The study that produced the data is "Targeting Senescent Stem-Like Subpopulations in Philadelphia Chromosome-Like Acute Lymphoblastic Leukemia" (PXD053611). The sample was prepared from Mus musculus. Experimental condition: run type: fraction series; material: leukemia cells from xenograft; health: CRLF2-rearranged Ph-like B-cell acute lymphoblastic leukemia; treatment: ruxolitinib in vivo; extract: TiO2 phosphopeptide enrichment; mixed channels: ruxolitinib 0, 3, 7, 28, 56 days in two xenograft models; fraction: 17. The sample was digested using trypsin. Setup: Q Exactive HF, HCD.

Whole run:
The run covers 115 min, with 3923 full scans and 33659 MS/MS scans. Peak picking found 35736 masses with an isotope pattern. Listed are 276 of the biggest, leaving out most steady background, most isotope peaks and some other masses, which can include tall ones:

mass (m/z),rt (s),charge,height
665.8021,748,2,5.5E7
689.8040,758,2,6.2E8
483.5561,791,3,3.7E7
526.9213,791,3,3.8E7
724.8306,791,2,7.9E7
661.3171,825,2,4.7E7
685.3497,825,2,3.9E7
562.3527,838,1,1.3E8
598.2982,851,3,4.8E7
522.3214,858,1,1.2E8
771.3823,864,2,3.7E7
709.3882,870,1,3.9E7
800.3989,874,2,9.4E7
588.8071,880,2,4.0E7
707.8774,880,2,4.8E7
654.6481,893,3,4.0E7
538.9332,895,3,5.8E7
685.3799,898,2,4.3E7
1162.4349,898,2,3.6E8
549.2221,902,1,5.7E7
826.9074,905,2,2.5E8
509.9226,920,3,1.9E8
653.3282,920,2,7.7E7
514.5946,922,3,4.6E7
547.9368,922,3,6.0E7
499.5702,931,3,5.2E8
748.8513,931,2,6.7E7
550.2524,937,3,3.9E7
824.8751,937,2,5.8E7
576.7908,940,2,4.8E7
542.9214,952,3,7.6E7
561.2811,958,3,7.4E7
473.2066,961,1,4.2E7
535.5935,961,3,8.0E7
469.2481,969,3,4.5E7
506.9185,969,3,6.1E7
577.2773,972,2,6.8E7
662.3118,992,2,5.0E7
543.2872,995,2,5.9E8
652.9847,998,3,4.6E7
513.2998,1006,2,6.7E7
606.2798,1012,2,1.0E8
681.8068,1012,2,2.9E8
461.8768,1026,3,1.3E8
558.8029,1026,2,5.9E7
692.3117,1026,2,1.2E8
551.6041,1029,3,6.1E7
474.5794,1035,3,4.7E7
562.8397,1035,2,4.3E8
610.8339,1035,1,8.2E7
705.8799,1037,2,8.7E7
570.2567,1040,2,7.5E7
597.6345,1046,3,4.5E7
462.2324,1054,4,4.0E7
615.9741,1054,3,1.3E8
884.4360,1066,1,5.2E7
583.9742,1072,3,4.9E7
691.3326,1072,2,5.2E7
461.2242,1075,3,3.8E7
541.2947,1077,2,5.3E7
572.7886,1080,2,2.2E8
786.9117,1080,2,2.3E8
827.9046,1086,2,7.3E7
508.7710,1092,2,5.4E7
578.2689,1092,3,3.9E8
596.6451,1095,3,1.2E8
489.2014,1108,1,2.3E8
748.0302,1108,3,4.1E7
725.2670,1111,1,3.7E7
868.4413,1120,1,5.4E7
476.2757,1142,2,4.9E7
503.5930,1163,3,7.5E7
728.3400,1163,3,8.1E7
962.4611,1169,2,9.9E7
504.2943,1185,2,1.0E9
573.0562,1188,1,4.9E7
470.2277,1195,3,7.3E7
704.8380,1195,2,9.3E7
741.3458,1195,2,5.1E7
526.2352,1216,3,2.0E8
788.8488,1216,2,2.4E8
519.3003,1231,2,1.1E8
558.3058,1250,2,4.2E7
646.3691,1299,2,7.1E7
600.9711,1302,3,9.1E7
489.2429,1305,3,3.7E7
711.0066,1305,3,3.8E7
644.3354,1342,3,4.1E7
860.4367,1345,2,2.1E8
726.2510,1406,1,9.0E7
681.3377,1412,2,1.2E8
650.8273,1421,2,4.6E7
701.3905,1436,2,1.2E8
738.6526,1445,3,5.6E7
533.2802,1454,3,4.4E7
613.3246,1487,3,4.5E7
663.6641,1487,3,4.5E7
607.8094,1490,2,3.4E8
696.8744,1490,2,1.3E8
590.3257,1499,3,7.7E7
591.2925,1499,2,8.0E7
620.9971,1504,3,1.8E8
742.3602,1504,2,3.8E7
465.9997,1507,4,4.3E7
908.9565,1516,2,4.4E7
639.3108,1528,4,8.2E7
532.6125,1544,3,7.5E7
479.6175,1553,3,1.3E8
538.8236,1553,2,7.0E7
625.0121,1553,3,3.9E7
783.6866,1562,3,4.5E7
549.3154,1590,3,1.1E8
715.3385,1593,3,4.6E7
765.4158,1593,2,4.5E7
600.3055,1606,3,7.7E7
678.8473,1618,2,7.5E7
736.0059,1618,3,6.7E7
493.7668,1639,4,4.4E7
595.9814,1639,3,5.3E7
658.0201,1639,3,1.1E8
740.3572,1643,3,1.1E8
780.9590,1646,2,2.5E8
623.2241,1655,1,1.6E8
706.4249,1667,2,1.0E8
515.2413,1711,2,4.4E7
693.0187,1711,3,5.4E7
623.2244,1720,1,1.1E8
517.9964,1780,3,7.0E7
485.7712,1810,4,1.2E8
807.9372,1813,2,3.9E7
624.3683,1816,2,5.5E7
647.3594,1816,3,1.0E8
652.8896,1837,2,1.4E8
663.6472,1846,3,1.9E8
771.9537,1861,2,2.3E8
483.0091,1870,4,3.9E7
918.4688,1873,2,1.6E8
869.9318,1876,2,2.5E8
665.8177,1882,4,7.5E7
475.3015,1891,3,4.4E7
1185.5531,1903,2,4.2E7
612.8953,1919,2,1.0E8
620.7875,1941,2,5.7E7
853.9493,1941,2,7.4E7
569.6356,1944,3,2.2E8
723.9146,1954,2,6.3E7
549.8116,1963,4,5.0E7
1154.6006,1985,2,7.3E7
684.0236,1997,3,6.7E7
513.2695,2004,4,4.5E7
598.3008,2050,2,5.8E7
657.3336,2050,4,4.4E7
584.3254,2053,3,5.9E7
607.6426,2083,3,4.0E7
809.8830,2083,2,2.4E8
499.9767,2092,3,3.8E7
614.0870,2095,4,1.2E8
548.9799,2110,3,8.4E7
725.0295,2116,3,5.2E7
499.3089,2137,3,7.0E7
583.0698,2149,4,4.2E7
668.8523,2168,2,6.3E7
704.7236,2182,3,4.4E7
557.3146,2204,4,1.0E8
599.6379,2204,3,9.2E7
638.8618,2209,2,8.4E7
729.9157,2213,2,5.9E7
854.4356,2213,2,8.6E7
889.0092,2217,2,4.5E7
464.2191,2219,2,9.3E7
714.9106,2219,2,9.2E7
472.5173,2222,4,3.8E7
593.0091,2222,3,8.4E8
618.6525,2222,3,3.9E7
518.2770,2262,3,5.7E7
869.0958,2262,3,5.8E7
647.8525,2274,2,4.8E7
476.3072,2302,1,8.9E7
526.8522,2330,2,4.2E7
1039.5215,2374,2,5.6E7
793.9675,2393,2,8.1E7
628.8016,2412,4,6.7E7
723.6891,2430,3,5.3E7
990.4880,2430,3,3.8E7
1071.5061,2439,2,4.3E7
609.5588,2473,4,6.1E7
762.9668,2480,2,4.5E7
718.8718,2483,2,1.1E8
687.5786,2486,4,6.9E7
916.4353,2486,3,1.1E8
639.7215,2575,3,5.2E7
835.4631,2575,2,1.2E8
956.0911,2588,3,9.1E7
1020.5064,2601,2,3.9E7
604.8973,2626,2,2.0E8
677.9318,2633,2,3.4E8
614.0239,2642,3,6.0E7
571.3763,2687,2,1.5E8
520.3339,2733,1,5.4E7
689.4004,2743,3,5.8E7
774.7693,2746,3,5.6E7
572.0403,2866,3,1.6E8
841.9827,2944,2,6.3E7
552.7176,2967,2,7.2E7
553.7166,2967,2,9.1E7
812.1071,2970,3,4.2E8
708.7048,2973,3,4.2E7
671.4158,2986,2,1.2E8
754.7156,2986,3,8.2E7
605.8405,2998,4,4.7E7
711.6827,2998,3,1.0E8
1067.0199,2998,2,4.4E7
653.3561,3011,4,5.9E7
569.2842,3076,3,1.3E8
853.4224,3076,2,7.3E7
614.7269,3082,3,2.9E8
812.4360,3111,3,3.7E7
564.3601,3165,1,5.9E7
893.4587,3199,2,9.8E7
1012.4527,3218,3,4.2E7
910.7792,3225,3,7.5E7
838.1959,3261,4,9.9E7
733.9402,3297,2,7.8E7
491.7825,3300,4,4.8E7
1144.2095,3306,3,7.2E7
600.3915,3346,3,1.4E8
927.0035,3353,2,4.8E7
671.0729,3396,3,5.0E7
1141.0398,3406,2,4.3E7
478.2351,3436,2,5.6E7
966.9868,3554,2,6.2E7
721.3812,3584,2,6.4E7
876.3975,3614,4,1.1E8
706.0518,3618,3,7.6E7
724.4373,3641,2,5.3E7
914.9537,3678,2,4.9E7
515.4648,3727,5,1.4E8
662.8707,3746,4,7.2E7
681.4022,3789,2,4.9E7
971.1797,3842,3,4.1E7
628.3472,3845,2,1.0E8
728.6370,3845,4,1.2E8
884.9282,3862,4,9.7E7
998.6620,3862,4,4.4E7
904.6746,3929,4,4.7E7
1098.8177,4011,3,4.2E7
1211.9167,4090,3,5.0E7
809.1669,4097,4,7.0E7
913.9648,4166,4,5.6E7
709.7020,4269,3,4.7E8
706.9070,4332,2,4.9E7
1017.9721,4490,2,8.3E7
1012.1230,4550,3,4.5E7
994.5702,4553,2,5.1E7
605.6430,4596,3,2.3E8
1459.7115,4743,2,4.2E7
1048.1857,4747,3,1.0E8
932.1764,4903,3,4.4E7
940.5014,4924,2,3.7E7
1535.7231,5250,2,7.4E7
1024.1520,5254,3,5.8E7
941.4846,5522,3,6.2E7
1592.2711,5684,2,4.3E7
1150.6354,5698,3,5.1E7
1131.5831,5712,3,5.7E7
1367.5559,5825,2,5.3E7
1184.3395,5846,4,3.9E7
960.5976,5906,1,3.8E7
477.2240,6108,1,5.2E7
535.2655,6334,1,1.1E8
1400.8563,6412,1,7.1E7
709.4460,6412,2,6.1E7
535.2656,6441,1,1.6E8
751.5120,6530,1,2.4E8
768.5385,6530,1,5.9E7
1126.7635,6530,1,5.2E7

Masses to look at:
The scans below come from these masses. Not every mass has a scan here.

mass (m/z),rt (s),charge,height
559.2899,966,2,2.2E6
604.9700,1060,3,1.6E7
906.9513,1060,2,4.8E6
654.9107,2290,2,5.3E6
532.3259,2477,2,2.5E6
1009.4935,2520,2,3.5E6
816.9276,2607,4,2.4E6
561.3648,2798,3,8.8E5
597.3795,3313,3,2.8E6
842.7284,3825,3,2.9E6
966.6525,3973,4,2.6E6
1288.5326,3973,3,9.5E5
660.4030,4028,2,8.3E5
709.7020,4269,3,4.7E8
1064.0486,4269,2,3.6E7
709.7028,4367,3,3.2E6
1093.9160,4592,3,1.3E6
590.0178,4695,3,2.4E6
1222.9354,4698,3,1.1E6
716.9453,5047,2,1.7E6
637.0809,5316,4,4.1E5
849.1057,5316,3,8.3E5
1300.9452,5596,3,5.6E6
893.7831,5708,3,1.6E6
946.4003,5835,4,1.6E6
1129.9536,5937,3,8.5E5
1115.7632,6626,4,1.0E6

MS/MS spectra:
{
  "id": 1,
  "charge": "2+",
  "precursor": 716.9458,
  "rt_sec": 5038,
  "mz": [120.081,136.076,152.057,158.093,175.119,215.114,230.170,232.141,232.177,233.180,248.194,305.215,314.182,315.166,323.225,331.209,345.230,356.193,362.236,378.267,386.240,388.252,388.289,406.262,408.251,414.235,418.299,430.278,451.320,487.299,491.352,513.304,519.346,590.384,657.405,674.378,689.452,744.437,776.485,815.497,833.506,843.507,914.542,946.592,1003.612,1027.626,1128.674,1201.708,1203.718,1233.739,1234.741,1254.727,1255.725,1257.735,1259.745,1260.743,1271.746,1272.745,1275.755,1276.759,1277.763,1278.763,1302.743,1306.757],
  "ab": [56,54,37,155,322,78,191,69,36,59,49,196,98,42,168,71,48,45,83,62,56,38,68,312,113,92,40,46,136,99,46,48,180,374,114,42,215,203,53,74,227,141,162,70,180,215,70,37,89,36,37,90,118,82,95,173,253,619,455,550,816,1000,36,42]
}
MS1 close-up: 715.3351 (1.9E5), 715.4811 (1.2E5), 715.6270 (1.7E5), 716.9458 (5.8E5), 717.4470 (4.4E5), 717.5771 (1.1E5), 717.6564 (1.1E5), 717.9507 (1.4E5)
Rank 1: [+304.2071]-TLAVSGLGVVGR [firm, 99%]
Annotation: 590.384 [b(3)], 175.119 [y(1)], 406.262 [b(1)], 833.506 [b(6)], 1027.626 [y(11)], 689.452 [b(4)], 744.437 [y(8)], 305.215 [cleaved tag], 519.346 [b(2)], 1003.612 [b(8)], 914.542 [y(10)], 158.093 [y(1)-17], 843.507 [y(9)], 657.405 [y(7)], 487.299 [y(5)], 314.182 [y(3)-17], 215.114 [y(2)-17], 815.497 [b(6)-18], 331.209 [y(3)], 946.592 [b(7)], 232.141 [y(2)], 378.267 [a(1)], 776.485 [b(5)], 491.352 [a(2)], 430.278 [y(4)], 315.166 [internal AVSG]

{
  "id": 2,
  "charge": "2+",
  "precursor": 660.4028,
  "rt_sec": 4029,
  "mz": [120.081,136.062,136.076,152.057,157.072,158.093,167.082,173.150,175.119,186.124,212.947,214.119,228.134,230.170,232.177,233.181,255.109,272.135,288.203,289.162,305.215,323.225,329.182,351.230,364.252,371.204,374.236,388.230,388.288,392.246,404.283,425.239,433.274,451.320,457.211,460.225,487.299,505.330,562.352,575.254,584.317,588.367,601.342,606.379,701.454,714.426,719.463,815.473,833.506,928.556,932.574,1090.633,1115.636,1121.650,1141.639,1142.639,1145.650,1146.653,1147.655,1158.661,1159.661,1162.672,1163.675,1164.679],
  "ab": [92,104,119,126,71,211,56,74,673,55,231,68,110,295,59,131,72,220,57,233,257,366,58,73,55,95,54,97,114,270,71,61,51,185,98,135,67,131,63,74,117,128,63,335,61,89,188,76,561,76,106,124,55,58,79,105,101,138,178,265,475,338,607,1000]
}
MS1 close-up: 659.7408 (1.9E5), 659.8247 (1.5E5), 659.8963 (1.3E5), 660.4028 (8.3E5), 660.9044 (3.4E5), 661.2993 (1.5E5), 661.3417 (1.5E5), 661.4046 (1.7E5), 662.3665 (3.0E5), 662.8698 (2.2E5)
Rank 1: [+304.2071]-SLTLNVVNR [firm, 99%]
Annotation: 175.119 [y(1)], 833.506 [b(5)], 606.379 [b(3)], 392.246 [b(1)], 305.215 [cleaved tag], 289.162 [y(2)], 272.135 [y(2)-17], 158.093 [y(1)-17], 719.463 [b(4)], 505.330 [b(2)], 588.367 [b(3)-18], 584.317 [y(5)-17], 932.574 [b(6)], 388.230 [y(3)], 371.204 [y(3)-17], 714.426 [y(6)], 815.473 [y(7)], 928.556 [y(8)], 487.299 [y(4)], 601.342 [y(5)], 701.454 [b(4)-18], 329.182 [internal TLN], 364.252 [a(1)]

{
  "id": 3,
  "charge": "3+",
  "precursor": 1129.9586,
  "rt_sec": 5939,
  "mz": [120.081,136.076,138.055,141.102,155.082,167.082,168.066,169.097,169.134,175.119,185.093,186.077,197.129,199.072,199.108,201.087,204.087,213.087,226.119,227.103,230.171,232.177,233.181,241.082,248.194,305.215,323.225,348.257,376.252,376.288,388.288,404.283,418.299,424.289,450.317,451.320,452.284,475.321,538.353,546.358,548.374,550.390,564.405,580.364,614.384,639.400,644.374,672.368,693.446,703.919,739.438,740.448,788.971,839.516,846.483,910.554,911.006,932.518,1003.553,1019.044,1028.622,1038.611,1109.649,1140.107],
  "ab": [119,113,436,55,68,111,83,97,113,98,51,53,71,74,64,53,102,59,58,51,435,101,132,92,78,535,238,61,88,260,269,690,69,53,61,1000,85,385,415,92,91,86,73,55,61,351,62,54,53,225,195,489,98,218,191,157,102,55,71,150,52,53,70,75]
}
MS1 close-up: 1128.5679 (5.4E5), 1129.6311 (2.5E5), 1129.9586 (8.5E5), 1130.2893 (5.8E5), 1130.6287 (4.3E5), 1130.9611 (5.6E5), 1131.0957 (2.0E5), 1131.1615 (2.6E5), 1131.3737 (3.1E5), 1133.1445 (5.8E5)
Rank 1: [+304.2071]-VAPSK[+304.2071]WEAVDESELEAQAVTTSK[+304.2071] [firm, 99%]
Annotation: 451.320 [y(1)], 404.283 [b(1)], 305.215 [cleaved tag], 740.448 [y(4)], 538.353 [y(2)], 475.321 [b(2)], 639.400 [y(3)], 376.288 [a(1)], 703.919 [b(7)^2], 839.516 [y(5)], 739.438 [b(8)^2], 846.483 [b(10)^2], 910.554 [y(6)], 1019.044 [b(13)^2], 167.082 [internal PS-18], 911.006 [b(11)^2], 788.971 [b(9)^2], 169.097 [internal AP], 546.358 [b(5)^2], 1140.107 [b(15)^2], 1003.553 [internal PSK[+304.2071]WEA], 1109.649 [y(8)], 932.518 [internal PSK[+304.2071]WE], 141.102 [internal AP-28], 1038.611 [y(7)], 201.087 [internal EA], 185.093 [internal PS]

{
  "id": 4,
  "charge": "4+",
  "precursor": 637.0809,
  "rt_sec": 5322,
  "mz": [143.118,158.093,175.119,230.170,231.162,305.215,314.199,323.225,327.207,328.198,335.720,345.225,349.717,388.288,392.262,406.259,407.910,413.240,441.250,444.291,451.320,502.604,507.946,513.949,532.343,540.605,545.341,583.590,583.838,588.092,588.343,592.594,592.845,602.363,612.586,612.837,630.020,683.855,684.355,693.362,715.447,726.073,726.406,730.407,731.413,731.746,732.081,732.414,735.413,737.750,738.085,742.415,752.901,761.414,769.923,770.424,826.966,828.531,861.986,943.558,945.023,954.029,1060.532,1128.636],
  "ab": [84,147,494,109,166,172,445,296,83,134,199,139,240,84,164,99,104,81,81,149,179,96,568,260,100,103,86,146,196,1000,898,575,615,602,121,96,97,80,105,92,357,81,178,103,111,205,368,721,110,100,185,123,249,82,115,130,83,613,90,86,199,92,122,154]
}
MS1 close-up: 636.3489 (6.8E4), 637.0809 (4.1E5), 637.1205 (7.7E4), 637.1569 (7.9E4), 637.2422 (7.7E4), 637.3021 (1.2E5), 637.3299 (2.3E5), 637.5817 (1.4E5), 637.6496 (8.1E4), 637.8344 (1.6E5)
Rank 1: [+304.2071]-RPS[+79.9663]ALS[+79.9663]QGRGQDLLGTVGIR [firm, 99%]
Annotation: 828.531 [y(8)], 602.363 [y(6)], 175.119 [y(1)], 314.199 [b(3)-98^2], 715.447 [y(7)], 349.717 [b(4)-98^2], 726.406 [y(14)-18^2], 305.215 [cleaved tag], 231.162 [b(1)^2], 1128.636 [y(11)], 444.291 [y(4)], 158.093 [y(1)-17], 345.225 [y(3)], 328.198 [y(3)-17], 770.424 [y(15)-98^2 isotope], 612.586 [precursor-98^4], 769.923 [y(15)-98^2], 735.413 [y(14)^2], 406.259 [b(5)-98^2], 612.837 [precursor-98^4 isotope], 861.986 [y(17)-98^2], 943.558 [y(9)], 545.341 [y(5)]

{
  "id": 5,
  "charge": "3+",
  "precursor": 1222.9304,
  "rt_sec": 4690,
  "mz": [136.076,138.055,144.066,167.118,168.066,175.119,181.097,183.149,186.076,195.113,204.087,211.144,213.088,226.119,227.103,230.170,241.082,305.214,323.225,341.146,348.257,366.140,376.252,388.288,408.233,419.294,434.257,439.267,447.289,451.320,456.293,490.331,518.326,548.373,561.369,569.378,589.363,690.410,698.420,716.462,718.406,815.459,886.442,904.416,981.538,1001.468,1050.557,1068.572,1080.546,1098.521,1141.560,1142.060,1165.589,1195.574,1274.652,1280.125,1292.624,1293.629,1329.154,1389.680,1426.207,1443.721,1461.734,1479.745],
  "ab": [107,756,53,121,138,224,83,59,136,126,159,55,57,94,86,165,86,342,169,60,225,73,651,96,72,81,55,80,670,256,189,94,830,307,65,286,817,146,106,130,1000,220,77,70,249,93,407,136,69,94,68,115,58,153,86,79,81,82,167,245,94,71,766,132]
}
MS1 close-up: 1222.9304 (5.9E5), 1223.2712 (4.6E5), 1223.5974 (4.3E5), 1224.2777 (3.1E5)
Rank 1: [+304.2071]-AAAAEPPPPPPPPPREDDPAQDS[+79.9663]GPEELPLAR selected as M+1 [firm, 98%]
Annotation: 718.406 [b(5)], 518.326 [b(3)], 589.363 [b(4)], 1461.734 [y(14)-98], 447.289 [b(2)], 376.252 [b(1)], 1050.557 [y(10)-98], 305.214 [cleaved tag], 569.378 [y(5)], 981.538 [y(9)], 348.257 [a(1)], 175.119 [y(1)], 815.459 [b(6)], 456.293 [y(4)], 690.410 [a(5)], 195.113 [internal PP], 167.118 [internal PP-28], 698.420 [y(6)], 490.331 [a(3)], 227.103 [internal EP], 419.294 [a(2)], 439.267 [y(4)-17], 1280.125 [y(24)-98^2], 561.369 [a(4)], 183.149 [internal LP-28], 1165.589 [y(11)-98], 213.088 [internal DP], 211.144 [internal LP]

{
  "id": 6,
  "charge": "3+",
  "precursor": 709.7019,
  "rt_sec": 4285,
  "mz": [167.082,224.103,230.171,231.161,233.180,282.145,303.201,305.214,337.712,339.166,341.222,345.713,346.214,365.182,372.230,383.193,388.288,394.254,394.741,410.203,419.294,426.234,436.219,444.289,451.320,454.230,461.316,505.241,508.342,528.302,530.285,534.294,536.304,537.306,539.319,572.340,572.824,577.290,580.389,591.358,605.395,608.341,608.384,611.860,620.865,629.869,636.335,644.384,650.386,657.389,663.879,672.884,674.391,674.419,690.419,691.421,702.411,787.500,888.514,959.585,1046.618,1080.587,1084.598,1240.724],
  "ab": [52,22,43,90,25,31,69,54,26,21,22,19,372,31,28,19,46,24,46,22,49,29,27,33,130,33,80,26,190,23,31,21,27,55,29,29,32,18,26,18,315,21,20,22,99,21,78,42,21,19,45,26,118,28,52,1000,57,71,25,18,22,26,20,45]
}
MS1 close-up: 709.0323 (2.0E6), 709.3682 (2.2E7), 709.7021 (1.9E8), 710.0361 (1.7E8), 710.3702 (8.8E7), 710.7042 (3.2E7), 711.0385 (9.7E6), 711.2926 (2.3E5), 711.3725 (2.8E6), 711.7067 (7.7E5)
Rank 1: [+304.2071]-RFT[+79.9663]PPSTALS[+79.9663]PGK[+304.2071] [firm, 99%]
Annotation: 691.421 [b(3)-98], 346.214 [b(3)-98^2], 605.395 [y(3)], 508.342 [y(2)], 451.320 [y(1)], 620.865 [y(10)-98^2], 231.161 [b(1)^2], 461.316 [b(1)], 787.500 [y(5)-98], 303.201 [y(3)^2], 537.306 [b(7)-98^2], 305.214 [cleaved tag], 394.741 [b(4)-98^2], 1240.724 [y(10)-98], 454.230 [internal PPSTA], 572.824 [b(8)-98^2], 282.145 [internal PPS], 572.340 [y(9)-98^2], 674.419 [y(4)-98], 580.389 [a(2)], 337.712 [y(4)-98^2], 394.254 [y(5)-98^2], 1046.618 [y(8)-98], 608.384 [b(2)], 383.193 [internal PPST], 577.290 [b(7)-18^2], 591.358 [b(2)-17], 959.585 [y(7)-98]

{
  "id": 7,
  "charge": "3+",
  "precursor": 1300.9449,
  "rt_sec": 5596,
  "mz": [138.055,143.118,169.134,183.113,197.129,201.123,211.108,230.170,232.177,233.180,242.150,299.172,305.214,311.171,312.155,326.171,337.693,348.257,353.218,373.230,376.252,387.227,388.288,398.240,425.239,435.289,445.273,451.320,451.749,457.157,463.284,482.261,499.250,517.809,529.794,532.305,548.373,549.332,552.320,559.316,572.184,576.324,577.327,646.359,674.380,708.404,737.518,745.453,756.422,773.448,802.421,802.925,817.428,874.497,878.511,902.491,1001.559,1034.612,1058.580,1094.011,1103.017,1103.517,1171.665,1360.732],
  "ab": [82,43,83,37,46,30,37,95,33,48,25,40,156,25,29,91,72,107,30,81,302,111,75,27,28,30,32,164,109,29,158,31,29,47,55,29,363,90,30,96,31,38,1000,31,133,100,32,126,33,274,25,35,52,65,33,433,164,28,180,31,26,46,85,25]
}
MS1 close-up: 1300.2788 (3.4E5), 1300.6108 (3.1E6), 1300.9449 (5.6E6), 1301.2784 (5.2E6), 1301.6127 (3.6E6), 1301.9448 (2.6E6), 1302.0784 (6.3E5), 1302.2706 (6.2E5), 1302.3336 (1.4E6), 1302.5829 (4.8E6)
Rank 1: [+304.2071]-ASNPVEVGIQVT[+79.9663]PEDDDC[+57.0215]LSTSS[+79.9663]RGIC[+57.0215]PK[+304.2071] selected as M+1 [speculative, 35%] / [+304.2071]-ASNPVEVGIQVTPEDDDC[+57.0215]LS[+79.9663]TSS[+79.9663]RGIC[+57.0215]PK[+304.2071] selected as M+1 [speculative, 25%] / [+304.2071]-ASNPVEVGIQVT[+79.9663]PEDDDC[+57.0215]LSTS[+79.9663]SRGIC[+57.0215]PK[+304.2071] selected as M+1 [speculative, 10%] / [+304.2071]-ASNPVEVGIQVTPEDDDC[+57.0215]LS[+79.9663]TS[+79.9663]SRGIC[+57.0215]PK[+304.2071] selected as M+1 [speculative, 5%]
Localization is not certain.
Annotation (first sequence): 577.327 [b(3)], 902.491 [b(6)], 548.373 [y(2)], 376.252 [b(1)], 773.448 [b(5)], 1058.580 [b(8)], 451.320 [y(1)], 1001.559 [b(7)], 463.284 [b(2)], 305.214 [cleaved tag], 674.380 [b(4)], 745.453 [a(5)], 348.257 [a(1)], 708.404 [y(3)], 559.316 [b(3)-18], 326.171 [internal PVE], 549.332 [a(3)], 1171.665 [b(9)], 169.134 [internal PV-28], 874.497 [a(6)], 517.809 [y(6)^2], 197.129 [internal PV], 299.172 [internal GIQ], 183.113 [internal LS-18], 756.422 [b(5)-17], 878.511 [y(5)], 445.273 [b(2)-18], 646.359 [y(9)-98^2], 482.261 [internal PVEVG], 572.184 [internal PEDDD], 435.289 [a(2)], 552.320 [y(7)-98^2], 201.123 [internal LS], 457.157 [internal PEDD], 1034.612 [y(6)], 425.239 [internal PVEV], 398.240 [internal VGIQ], 242.150 [internal IQ], 311.171 [internal NPV]

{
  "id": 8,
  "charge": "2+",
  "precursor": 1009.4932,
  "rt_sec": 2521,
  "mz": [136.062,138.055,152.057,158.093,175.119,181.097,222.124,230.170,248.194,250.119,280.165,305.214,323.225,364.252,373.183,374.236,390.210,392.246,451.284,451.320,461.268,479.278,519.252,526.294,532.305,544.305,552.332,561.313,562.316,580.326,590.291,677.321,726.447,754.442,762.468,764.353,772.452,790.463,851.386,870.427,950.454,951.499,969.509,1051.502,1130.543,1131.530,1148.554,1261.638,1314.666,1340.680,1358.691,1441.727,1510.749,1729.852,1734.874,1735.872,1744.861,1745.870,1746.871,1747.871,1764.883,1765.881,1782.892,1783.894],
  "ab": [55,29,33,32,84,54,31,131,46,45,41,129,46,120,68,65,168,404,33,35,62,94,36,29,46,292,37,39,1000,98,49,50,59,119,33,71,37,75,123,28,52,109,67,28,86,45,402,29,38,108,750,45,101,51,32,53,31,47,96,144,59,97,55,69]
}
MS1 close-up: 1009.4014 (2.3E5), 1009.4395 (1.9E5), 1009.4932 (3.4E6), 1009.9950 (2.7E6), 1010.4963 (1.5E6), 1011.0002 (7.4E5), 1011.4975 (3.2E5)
Rank 1: [+304.2071]-SST[+79.9663]PLPTVSSSAENTR [firm, 99%]
Annotation: 562.316 [b(3)-98], 1358.691 [y(13)], 392.246 [b(1)], 1148.554 [y(11)], 390.210 [y(3)], 305.214 [cleaved tag], 851.386 [y(8)], 364.252 [a(1)], 1340.680 [y(13)-18], 479.278 [b(2)], 1130.543 [y(11)-18], 175.119 [y(1)], 764.353 [y(7)], 373.183 [y(3)-17], 461.268 [b(2)-18], 950.454 [y(9)], 677.321 [y(6)], 590.291 [y(5)], 1441.727 [y(14)-98], 1131.530 [y(11)-17], 772.452 [b(5)-98], 519.252 [y(4)], 451.284 [a(2)], 158.093 [y(1)-17], 1261.638 [y(12)], 870.427 [b(5)], 1051.502 [y(10)]

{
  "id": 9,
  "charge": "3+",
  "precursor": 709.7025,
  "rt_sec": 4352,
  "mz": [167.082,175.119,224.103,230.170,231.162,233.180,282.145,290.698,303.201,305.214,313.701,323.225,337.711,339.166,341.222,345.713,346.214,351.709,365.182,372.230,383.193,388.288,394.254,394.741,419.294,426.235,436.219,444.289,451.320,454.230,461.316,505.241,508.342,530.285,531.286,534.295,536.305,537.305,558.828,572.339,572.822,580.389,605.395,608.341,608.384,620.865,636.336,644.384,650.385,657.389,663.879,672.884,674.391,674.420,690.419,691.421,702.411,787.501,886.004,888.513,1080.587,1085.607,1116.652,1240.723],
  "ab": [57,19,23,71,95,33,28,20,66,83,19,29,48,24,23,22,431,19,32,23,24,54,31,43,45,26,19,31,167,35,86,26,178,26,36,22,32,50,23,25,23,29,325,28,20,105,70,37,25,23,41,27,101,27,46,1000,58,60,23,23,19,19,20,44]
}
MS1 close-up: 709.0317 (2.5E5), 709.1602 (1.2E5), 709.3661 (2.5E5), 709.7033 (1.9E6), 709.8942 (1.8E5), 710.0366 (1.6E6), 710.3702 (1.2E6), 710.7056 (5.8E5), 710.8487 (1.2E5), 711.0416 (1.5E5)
Same precursor as scan 6. Recurring here: scan 6's b(1), b(1)^2, b(2), y(1), y(2), y(3) and y(3)^2.
Rank 1: [+304.2071]-RFT[+79.9663]PPSTALS[+79.9663]PGK[+304.2071] [good, 95%]
Annotation: 691.421 [b(3)-98], 346.214 [b(3)-98^2], 605.395 [y(3)], 508.342 [y(2)], 451.320 [y(1)], 620.865 [y(10)-98^2], 231.162 [b(1)^2], 461.316 [b(1)], 305.214 [cleaved tag], 303.201 [y(3)^2], 787.501 [y(5)-98], 537.305 [b(7)-98^2], 337.711 [y(4)-98^2], 1240.723 [y(10)-98], 394.741 [b(4)-98^2], 454.230 [internal PPSTA], 394.254 [y(5)-98^2], 580.389 [a(2)], 282.145 [internal PPS], 674.420 [y(4)-98], 572.339 [y(9)-98^2], 383.193 [internal PPST], 572.822 [b(8)-98^2], 608.384 [b(2)]

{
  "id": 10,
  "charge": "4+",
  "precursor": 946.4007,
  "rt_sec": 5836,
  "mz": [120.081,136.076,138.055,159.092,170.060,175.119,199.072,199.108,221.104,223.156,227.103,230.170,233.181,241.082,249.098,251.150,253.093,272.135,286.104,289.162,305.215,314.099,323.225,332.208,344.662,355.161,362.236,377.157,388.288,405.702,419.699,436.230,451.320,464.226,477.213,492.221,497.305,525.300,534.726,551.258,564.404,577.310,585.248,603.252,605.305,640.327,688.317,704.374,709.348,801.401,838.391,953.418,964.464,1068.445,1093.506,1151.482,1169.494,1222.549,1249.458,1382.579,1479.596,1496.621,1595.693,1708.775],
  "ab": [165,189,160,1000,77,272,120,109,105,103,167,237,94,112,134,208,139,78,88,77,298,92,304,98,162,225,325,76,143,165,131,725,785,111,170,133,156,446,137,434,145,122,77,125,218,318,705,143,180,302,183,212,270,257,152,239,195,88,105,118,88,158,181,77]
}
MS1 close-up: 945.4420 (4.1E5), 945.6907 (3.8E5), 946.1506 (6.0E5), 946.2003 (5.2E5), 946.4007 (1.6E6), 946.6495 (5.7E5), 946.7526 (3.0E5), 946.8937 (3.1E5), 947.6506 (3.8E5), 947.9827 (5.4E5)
Rank 1: [+304.2071]-GYDS[+79.9663]EDDTWEPEQHLVNC[+57.0215]EEYIHDFNR selected as M+1 [firm, 99%]
Annotation: 159.092 [imm W], 436.230 [y(3)], 688.317 [y(5)], 525.300 [b(2)], 551.258 [y(4)], 362.236 [b(1)], 640.327 [b(3)], 801.401 [y(6)], 305.215 [cleaved tag], 175.119 [y(1)], 964.464 [y(7)], 1068.445 [b(7)-98], 355.161 [internal PEQ], 605.305 [internal PEQHL], 953.418 [b(6)-98], 251.150 [internal HL], 1169.494 [b(8)-98], 136.076 [imm Y], 838.391 [b(5)-98], 1595.693 [y(12)], 709.348 [b(4)-98], 227.103 [internal EP], 120.081 [imm F], 344.662 [y(5)^2], 1496.621 [y(11)], 497.305 [a(2)], 1093.506 [y(8)], 704.374 [internal PEQHLV], 253.093 [internal HD], 492.221 [internal PEQH], 1382.579 [y(10)], 199.108 [internal EP-28], 1249.458 [b(8)-18], 223.156 [internal HL-28], 1479.596 [y(11)-17], 1222.549 [y(9)], 272.135 [y(2)-17], 1708.775 [y(13)], 289.162 [y(2)]

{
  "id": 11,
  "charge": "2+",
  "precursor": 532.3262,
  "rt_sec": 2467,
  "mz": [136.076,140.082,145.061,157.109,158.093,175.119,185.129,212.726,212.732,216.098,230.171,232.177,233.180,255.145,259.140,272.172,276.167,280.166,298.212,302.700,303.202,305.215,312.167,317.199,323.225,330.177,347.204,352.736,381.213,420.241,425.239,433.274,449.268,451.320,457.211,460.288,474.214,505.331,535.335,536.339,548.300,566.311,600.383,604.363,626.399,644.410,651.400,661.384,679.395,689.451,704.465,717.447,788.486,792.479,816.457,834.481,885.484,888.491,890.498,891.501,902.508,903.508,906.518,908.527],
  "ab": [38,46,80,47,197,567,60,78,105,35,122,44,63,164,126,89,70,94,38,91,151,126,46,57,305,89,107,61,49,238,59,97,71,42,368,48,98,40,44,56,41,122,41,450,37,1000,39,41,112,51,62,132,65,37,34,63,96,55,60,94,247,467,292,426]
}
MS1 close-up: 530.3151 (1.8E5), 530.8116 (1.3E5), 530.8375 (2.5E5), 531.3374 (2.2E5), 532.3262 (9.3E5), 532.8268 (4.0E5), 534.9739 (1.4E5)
Rank 1: [+304.2071]-DIAIATR [good, 95%]
Annotation: 644.410 [y(6)], 175.119 [y(1)], 604.363 [b(3)], 420.241 [b(1)], 158.093 [y(1)-17], 717.447 [b(4)], 305.215 [cleaved tag], 259.140 [y(2)-17], 347.204 [y(3)], 330.177 [y(3)-17], 276.167 [y(2)], 788.486 [b(5)], 689.451 [a(4)], 460.288 [y(4)], 157.109 [y(1)-18], 505.331 [a(2)], 298.212 [internal IAI], 626.399 [y(6)-18]

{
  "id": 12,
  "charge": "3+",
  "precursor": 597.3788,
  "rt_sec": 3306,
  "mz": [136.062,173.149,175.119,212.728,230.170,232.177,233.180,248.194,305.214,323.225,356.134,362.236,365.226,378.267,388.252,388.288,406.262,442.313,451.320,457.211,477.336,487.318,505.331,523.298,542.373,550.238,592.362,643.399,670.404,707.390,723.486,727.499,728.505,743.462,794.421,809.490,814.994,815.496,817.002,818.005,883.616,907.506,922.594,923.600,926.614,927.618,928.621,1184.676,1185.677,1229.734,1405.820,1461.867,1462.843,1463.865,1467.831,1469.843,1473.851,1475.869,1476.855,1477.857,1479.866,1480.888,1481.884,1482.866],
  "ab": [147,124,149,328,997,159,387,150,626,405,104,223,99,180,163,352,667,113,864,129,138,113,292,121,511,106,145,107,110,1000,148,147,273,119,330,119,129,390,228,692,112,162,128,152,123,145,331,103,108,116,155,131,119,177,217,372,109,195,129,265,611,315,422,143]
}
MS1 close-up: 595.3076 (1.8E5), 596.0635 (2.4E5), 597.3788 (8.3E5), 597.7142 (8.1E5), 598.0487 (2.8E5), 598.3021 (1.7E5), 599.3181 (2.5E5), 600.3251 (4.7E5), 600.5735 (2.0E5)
Rank 1: [+304.2071]-TVSDSIK[+304.2071]K[+304.2071] [firm, 99%]
Annotation: 707.390 [b(4)], 451.320 [y(1)], 406.262 [b(1)], 305.214 [cleaved tag], 542.373 [y(4)^2], 794.421 [b(5)], 505.331 [b(2)], 378.267 [a(1)], 907.506 [b(6)], 592.362 [b(3)], 477.336 [a(2)], 442.313 [y(2)^2], 487.318 [b(2)-18], 883.616 [y(2)], 670.404 [b(7)^2], 643.399 [y(6)^2]

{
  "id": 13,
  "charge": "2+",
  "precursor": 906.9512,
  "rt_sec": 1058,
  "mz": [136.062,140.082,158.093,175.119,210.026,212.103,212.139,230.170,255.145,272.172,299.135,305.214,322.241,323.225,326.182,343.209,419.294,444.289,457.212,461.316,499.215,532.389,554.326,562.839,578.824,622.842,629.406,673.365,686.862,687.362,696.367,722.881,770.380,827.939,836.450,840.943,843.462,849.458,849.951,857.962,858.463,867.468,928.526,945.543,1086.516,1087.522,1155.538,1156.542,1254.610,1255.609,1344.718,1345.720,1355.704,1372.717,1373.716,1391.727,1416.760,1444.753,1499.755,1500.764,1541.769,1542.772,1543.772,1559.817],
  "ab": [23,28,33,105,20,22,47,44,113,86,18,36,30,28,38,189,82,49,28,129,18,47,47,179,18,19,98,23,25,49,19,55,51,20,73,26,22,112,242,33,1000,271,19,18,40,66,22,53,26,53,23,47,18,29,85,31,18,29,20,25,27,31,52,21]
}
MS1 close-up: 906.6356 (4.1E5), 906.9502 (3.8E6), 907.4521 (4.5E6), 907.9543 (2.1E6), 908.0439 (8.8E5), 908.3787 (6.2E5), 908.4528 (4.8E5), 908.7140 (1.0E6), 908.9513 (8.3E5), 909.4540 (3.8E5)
Rank 1: [+304.2071]-RVS[+79.9663]GSATPNSEAPR [good, 90%] / [+304.2071]-RVSGSAT[+79.9663]PNSEAPR [speculative, 5%]
Localization is not certain.
Annotation (first sequence): 343.209 [y(3)], 461.316 [b(1)], 255.145 [y(2)-17], 175.119 [y(1)], 629.406 [b(3)-98], 272.172 [y(2)], 770.380 [y(7)], 532.389 [a(2)], 1086.516 [y(11)], 326.182 [y(3)-17], 305.214 [cleaved tag], 857.962 [precursor-98^2], 158.093 [y(1)-17], 1372.717 [b(11)-98], 1254.610 [b(9)], 686.862 [b(11)-98^2], 1155.538 [y(12)-98], 499.215 [internal PNSEA], 945.543 [b(7)-98], 578.824 [b(9)-98^2], 299.135 [internal PNS]

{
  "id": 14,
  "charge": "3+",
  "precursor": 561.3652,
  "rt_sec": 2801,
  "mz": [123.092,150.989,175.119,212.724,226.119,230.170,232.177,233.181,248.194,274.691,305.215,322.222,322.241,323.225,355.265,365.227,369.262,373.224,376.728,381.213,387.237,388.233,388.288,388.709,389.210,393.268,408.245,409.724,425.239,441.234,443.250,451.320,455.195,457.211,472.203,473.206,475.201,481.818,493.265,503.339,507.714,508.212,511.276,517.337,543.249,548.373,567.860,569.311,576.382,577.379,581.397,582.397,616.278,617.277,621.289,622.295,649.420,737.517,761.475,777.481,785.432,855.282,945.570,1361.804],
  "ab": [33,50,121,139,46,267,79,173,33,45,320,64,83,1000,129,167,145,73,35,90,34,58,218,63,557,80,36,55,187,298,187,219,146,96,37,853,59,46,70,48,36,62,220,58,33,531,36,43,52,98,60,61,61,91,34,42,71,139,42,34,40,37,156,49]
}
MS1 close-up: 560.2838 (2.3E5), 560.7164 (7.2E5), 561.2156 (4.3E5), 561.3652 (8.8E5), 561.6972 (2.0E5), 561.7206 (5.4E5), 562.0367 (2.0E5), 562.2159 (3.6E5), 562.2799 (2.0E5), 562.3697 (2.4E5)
Rank 1: [+304.2071]-K[+304.2071]PAGATPK[+304.2071] [firm, 99%]
Annotation: 548.373 [y(2)], 305.215 [cleaved tag], 451.320 [y(1)], 945.570 [y(7)], 369.262 [b(1)^2], 737.517 [b(1)], 649.420 [y(3)], 517.337 [b(5)^2], 481.818 [b(4)^2], 274.691 [y(2)^2], 567.860 [b(6)^2], 777.481 [y(5)]

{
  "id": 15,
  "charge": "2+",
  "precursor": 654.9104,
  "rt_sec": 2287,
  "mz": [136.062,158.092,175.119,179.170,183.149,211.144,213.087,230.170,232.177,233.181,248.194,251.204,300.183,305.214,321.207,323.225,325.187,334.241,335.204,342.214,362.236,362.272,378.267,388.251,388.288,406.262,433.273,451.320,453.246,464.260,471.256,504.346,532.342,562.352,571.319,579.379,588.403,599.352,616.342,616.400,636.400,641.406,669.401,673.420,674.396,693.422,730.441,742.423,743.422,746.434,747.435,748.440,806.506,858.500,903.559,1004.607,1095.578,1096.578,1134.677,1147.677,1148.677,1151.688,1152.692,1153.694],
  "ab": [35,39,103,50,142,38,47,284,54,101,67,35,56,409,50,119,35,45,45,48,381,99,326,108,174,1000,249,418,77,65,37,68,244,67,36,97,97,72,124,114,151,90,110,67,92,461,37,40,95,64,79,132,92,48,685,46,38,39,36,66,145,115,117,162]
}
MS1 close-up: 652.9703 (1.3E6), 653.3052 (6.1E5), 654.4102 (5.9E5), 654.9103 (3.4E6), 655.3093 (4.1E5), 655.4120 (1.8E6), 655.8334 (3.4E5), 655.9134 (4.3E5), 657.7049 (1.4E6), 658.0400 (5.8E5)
Rank 1: [+304.2071]-TPLGGQK[+304.2071] [firm, 99%]
Annotation: 406.262 [b(1)], 903.559 [y(6)], 693.422 [y(4)], 451.320 [y(1)], 305.214 [cleaved tag], 378.267 [a(1)], 636.400 [y(3)], 183.149 [internal PL-28], 616.400 [b(3)], 579.379 [y(2)], 588.403 [a(3)], 806.506 [y(5)], 453.246 [internal PLGGQ], 673.420 [b(4)], 562.352 [y(2)-17], 858.500 [b(6)], 211.144 [internal PL], 730.441 [b(5)], 325.187 [internal PLGG]

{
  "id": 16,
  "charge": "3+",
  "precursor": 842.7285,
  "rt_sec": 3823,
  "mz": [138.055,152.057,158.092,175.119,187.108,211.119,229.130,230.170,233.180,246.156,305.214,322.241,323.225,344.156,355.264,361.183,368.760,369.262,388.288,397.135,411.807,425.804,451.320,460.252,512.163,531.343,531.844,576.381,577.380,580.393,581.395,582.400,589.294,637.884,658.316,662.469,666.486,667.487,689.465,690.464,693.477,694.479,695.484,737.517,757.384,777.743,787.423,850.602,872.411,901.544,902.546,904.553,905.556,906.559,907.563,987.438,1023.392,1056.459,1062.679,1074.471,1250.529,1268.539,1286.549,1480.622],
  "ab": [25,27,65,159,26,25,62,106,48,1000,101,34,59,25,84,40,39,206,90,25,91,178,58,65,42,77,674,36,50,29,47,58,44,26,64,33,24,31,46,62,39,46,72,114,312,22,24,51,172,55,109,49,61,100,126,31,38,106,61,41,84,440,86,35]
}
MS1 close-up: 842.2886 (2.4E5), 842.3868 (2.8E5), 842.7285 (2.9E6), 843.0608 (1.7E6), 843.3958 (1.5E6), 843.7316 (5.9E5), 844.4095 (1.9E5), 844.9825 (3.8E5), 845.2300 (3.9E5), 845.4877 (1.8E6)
Rank 1: [+304.2071]-K[+304.2071]IPDPDS[+79.9663]DDVS[+79.9663]EVDAR [firm, 99%]
Annotation: 246.156 [y(2)], 531.844 [b(4)^2], 757.384 [y(7)-98], 369.262 [b(1)^2], 425.804 [b(2)^2], 872.411 [y(8)-98], 175.119 [y(1)], 737.517 [b(1)], 305.214 [cleaved tag], 460.252 [y(4)], 158.092 [y(1)-17], 658.316 [y(6)-98], 229.130 [y(2)-17], 1062.679 [b(4)], 850.602 [b(2)], 589.294 [y(5)], 361.183 [y(3)], 987.438 [y(9)-98], 637.884 [b(6)^2], 344.156 [y(3)-17], 787.423 [b(9)-98^2]

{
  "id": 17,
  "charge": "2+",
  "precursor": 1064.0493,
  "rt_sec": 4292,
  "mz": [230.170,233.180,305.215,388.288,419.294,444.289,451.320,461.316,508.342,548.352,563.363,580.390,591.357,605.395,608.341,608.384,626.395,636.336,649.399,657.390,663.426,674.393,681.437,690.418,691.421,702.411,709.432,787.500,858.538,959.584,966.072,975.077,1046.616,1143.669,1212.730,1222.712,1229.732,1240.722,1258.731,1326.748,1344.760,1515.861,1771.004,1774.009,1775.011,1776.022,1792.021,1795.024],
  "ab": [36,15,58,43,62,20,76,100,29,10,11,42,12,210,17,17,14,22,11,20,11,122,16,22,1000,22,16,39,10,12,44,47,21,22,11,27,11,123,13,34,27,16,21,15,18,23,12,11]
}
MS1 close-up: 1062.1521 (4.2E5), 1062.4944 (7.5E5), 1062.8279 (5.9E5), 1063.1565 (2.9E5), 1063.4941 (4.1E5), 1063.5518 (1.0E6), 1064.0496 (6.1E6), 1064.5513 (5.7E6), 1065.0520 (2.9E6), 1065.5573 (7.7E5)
The same neutral mass as scan 6, at another charge and at about the same time. The peaks in common include that scan's b(1), b(2), y(1), y(2) and y(3).
Rank 1: [+304.2071]-RFT[+79.9663]PPSTALS[+79.9663]PGK[+304.2071] [firm, 99%]
Annotation: 691.421 [b(3)-98], 605.395 [y(3)], 1240.722 [y(10)-98], 461.316 [b(1)], 451.320 [y(1)], 305.215 [cleaved tag], 580.390 [a(2)], 787.500 [y(5)-98], 508.342 [y(2)], 1143.669 [y(9)-98], 1046.616 [y(8)-98], 608.384 [b(2)], 959.584 [y(7)-98], 591.357 [b(2)-17], 858.538 [y(6)-98]

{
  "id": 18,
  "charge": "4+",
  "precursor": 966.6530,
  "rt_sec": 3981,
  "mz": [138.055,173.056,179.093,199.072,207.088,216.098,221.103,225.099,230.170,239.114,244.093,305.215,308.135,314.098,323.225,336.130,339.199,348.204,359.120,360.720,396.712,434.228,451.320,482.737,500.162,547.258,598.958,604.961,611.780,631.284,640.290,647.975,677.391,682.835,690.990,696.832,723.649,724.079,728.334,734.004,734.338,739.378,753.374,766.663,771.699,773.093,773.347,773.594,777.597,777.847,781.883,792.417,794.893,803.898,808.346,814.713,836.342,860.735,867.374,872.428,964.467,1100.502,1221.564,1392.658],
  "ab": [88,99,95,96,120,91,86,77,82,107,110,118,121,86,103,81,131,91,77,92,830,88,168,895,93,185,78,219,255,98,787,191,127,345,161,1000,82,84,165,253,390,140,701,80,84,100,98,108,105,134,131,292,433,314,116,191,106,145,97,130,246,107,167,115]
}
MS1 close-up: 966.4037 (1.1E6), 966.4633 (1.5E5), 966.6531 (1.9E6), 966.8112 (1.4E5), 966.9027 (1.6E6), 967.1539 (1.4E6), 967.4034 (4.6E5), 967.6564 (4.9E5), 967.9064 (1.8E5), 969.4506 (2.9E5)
Rank 1: [+304.2071]-DS[+79.9663]SC[+57.0215]ENTC[+57.0215]GNGFYNRQGTC[+57.0215]VAC[+57.0215]DQSC[+57.0215]K[+304.2071] [speculative, 35%]
Annotation: 451.320 [y(1)], 305.215 [cleaved tag]

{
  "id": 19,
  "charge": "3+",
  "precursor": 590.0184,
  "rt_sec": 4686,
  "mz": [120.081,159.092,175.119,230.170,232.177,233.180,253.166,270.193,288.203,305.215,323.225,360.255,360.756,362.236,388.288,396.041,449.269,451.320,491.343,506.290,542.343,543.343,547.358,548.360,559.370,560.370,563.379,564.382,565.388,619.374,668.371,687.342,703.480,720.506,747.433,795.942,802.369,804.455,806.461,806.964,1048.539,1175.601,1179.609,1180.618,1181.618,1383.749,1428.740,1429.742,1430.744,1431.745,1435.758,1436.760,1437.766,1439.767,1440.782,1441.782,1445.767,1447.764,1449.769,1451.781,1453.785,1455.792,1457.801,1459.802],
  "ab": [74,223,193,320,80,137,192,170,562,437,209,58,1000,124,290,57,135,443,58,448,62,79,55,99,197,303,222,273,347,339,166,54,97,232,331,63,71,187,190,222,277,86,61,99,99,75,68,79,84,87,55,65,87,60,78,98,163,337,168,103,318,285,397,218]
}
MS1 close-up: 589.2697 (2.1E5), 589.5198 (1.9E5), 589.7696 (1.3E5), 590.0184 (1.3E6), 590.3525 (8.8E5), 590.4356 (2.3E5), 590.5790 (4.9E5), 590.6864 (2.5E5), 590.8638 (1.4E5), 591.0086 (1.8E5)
Rank 1: [+304.2071]-GSGIQWDLRK[+304.2071] [firm, 99%]
Annotation: 360.756 [y(3)^2], 506.290 [b(3)], 451.320 [y(1)], 305.215 [cleaved tag], 619.374 [b(4)], 747.433 [b(5)], 1048.539 [b(7)], 720.506 [y(3)], 159.092 [imm W], 449.269 [b(2)], 362.236 [b(1)], 703.480 [y(3)-17]

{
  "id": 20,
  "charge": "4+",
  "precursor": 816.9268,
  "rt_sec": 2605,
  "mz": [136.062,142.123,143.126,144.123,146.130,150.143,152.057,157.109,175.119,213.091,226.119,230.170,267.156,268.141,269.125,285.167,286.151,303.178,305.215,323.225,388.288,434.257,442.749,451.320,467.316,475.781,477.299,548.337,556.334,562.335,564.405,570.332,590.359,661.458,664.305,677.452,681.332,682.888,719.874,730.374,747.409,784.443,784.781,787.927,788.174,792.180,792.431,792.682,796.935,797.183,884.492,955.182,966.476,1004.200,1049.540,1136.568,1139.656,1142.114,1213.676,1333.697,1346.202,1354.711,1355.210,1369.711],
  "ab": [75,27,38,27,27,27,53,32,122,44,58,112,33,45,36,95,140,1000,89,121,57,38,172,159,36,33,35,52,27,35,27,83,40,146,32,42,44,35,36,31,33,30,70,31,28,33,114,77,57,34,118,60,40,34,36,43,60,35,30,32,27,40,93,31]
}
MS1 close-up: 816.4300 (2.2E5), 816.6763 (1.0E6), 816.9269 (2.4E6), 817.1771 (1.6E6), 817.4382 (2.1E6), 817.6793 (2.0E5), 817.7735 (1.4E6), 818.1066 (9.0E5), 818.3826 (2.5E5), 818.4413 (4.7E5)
Rank 1: [+304.2071]-ERPQS[+79.9663]PGK[+304.2071]QESPGITPPRTNDQR selected as M+1 [good, 90%]
Annotation: 303.178 [y(2)], 442.749 [b(5)-98^2], 286.151 [y(2)-17], 175.119 [y(1)], 884.492 [b(5)-98], 792.431 [precursor-98^4 isotope], 285.167 [y(2)-18], 305.215 [cleaved tag], 792.682 [precursor-98^4 2nd isotope], 681.332 [internal PPRTND], 590.359 [b(2)], 966.476 [y(8)-17], 434.257 [b(1)], 719.874 [y(13)^2], 792.180 [precursor-98^4], 157.109 [y(1)-18], 1333.697 [y(12)-18]

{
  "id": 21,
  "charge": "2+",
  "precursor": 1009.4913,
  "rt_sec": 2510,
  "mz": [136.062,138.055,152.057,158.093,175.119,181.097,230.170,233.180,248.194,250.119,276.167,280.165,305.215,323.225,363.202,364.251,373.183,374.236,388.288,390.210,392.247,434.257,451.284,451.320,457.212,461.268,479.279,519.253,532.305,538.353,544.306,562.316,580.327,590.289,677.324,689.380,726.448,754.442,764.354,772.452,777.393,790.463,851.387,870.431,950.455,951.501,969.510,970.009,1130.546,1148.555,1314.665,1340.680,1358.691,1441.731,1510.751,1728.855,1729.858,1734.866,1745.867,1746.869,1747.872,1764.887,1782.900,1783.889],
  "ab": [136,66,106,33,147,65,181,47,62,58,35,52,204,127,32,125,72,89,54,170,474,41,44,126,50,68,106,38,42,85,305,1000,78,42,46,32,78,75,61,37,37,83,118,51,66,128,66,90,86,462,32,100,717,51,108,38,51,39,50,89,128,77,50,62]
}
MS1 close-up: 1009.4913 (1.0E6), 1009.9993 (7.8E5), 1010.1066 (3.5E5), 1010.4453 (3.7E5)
The same precursor as scan 8 and at about the same time. The peaks in common include scan 8's y(4), y(5), y(6), y(7), y(8), y(9), y(11) and y(13).
Rank 1: [+304.2071]-SST[+79.9663]PLPTVSSSAENTR [firm, 99%]
Annotation: 562.316 [b(3)-98], 1358.691 [y(13)], 392.247 [b(1)], 1148.555 [y(11)], 305.215 [cleaved tag], 390.210 [y(3)], 175.119 [y(1)], 364.251 [a(1)], 851.387 [y(8)], 479.279 [b(2)], 1340.680 [y(13)-18], 1130.546 [y(11)-18], 373.183 [y(3)-17], 461.268 [b(2)-18], 950.455 [y(9)], 764.354 [y(7)], 1441.731 [y(14)-98], 870.431 [b(5)], 677.324 [y(6)], 451.284 [a(2)], 590.289 [y(5)], 519.253 [y(4)], 772.452 [b(5)-98], 276.167 [y(2)], 158.093 [y(1)-17]

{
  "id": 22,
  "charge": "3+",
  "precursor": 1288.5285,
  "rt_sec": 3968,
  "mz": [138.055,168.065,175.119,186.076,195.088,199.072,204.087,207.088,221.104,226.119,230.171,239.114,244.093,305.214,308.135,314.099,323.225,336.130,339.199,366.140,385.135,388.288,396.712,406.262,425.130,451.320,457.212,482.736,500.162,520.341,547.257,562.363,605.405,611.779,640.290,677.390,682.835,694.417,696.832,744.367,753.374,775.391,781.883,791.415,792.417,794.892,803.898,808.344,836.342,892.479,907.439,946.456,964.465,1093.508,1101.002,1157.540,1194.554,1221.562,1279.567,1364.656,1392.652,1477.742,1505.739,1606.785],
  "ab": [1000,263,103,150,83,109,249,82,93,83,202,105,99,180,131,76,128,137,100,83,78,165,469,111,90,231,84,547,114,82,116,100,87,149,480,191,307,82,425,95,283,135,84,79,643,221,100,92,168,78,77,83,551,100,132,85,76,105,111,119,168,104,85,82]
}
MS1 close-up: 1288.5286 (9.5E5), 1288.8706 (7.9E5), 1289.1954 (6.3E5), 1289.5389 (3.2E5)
Rank 1: unknown

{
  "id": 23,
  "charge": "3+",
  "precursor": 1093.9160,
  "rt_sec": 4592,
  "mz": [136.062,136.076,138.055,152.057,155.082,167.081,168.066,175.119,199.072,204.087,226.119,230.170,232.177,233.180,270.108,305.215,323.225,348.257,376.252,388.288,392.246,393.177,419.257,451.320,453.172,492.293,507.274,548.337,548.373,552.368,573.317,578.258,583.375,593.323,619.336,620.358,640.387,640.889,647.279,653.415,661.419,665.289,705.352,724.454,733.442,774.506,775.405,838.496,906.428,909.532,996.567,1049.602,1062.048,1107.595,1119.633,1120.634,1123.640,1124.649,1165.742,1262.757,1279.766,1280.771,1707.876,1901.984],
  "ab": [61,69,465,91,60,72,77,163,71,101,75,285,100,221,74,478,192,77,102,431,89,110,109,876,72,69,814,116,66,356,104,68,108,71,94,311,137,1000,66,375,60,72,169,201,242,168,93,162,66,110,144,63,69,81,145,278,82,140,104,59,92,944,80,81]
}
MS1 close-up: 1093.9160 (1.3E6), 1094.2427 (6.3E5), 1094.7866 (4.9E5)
Rank 1: [+304.2071]-SDILK[+304.2071]DPPS[+79.9663]EANSIQSANATTK[+304.2071] [tentative, 50%] / [+304.2071]-SDILK[+304.2071]DPPSEANS[+79.9663]IQSANATTK[+304.2071] [tentative, 45%]
Localization is not certain.
Annotation (first sequence): 640.889 [b(6)^2], 1280.771 [b(6)], 451.320 [y(1)], 507.274 [b(2)], 305.215 [cleaved tag], 653.415 [y(3)], 552.368 [y(2)], 620.358 [b(3)], 733.442 [b(4)], 724.454 [y(4)], 774.506 [internal DILK[+304.2071]], 838.496 [y(5)], 996.567 [y(7)], 548.337 [internal K[+304.2071]D], 909.532 [y(6)], 583.375 [b(5)^2], 1165.742 [b(5)], 392.246 [b(1)], 1107.595 [y(8)-17], 1901.984 [y(16)-98], 1707.876 [y(14)-98], 661.419 [internal LK[+304.2071]D], 1262.757 [b(6)-18]

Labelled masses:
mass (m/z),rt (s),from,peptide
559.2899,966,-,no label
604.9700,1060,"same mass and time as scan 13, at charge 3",[+304.2071]-RVS[+79.9663]GSATPNSEAPR (site uncertain)
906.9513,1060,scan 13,[+304.2071]-RVS[+79.9663]GSATPNSEAPR (site uncertain)
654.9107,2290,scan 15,[+304.2071]-TPLGGQK[+304.2071]
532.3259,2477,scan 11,[+304.2071]-DIAIATR
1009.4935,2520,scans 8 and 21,[+304.2071]-SST[+79.9663]PLPTVSSSAENTR
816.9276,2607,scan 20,[+304.2071]-ERPQS[+79.9663]PGK[+304.2071]QESPGITPPRTNDQR selected as M+1
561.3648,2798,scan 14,[+304.2071]-K[+304.2071]PAGATPK[+304.2071]
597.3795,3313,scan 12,[+304.2071]-TVSDSIK[+304.2071]K[+304.2071]
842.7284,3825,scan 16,[+304.2071]-K[+304.2071]IPDPDS[+79.9663]DDVS[+79.9663]EVDAR
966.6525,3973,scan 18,[+304.2071]-DS[+79.9663]SC[+57.0215]ENTC[+57.0215]GNGFYNRQGTC[+57.0215]VAC[+57.0215]DQSC[+57.0215]K[+304.2071] (only a guess)
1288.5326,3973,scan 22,no label
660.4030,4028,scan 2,[+304.2071]-SLTLNVVNR
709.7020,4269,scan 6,[+304.2071]-RFT[+79.9663]PPSTALS[+79.9663]PGK[+304.2071]
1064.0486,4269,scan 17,[+304.2071]-RFT[+79.9663]PPSTALS[+79.9663]PGK[+304.2071]
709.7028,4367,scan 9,[+304.2071]-RFT[+79.9663]PPSTALS[+79.9663]PGK[+304.2071]
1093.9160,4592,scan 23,[+304.2071]-SDILK[+304.2071]DPPS[+79.9663]EANSIQSANATTK[+304.2071] (site uncertain)
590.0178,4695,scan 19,[+304.2071]-GSGIQWDLRK[+304.2071]
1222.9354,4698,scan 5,[+304.2071]-AAAAEPPPPPPPPPREDDPAQDS[+79.9663]GPEELPLAR selected as M+1
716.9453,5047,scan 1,[+304.2071]-TLAVSGLGVVGR
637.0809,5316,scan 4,[+304.2071]-RPS[+79.9663]ALS[+79.9663]QGRGQDLLGTVGIR
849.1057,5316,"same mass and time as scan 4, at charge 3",[+304.2071]-RPS[+79.9663]ALS[+79.9663]QGRGQDLLGTVGIR
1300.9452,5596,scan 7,[+304.2071]-ASNPVEVGIQVT[+79.9663]PEDDDC[+57.0215]LSTSS[+79.9663]RGIC[+57.0215]PK[+304.2071] selected as M+1 (only a guess)
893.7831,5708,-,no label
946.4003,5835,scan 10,[+304.2071]-GYDS[+79.9663]EDDTWEPEQHLVNC[+57.0215]EEYIHDFNR selected as M+1
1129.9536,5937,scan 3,[+304.2071]-VAPSK[+304.2071]WEAVDESELEAQAVTTSK[+304.2071]
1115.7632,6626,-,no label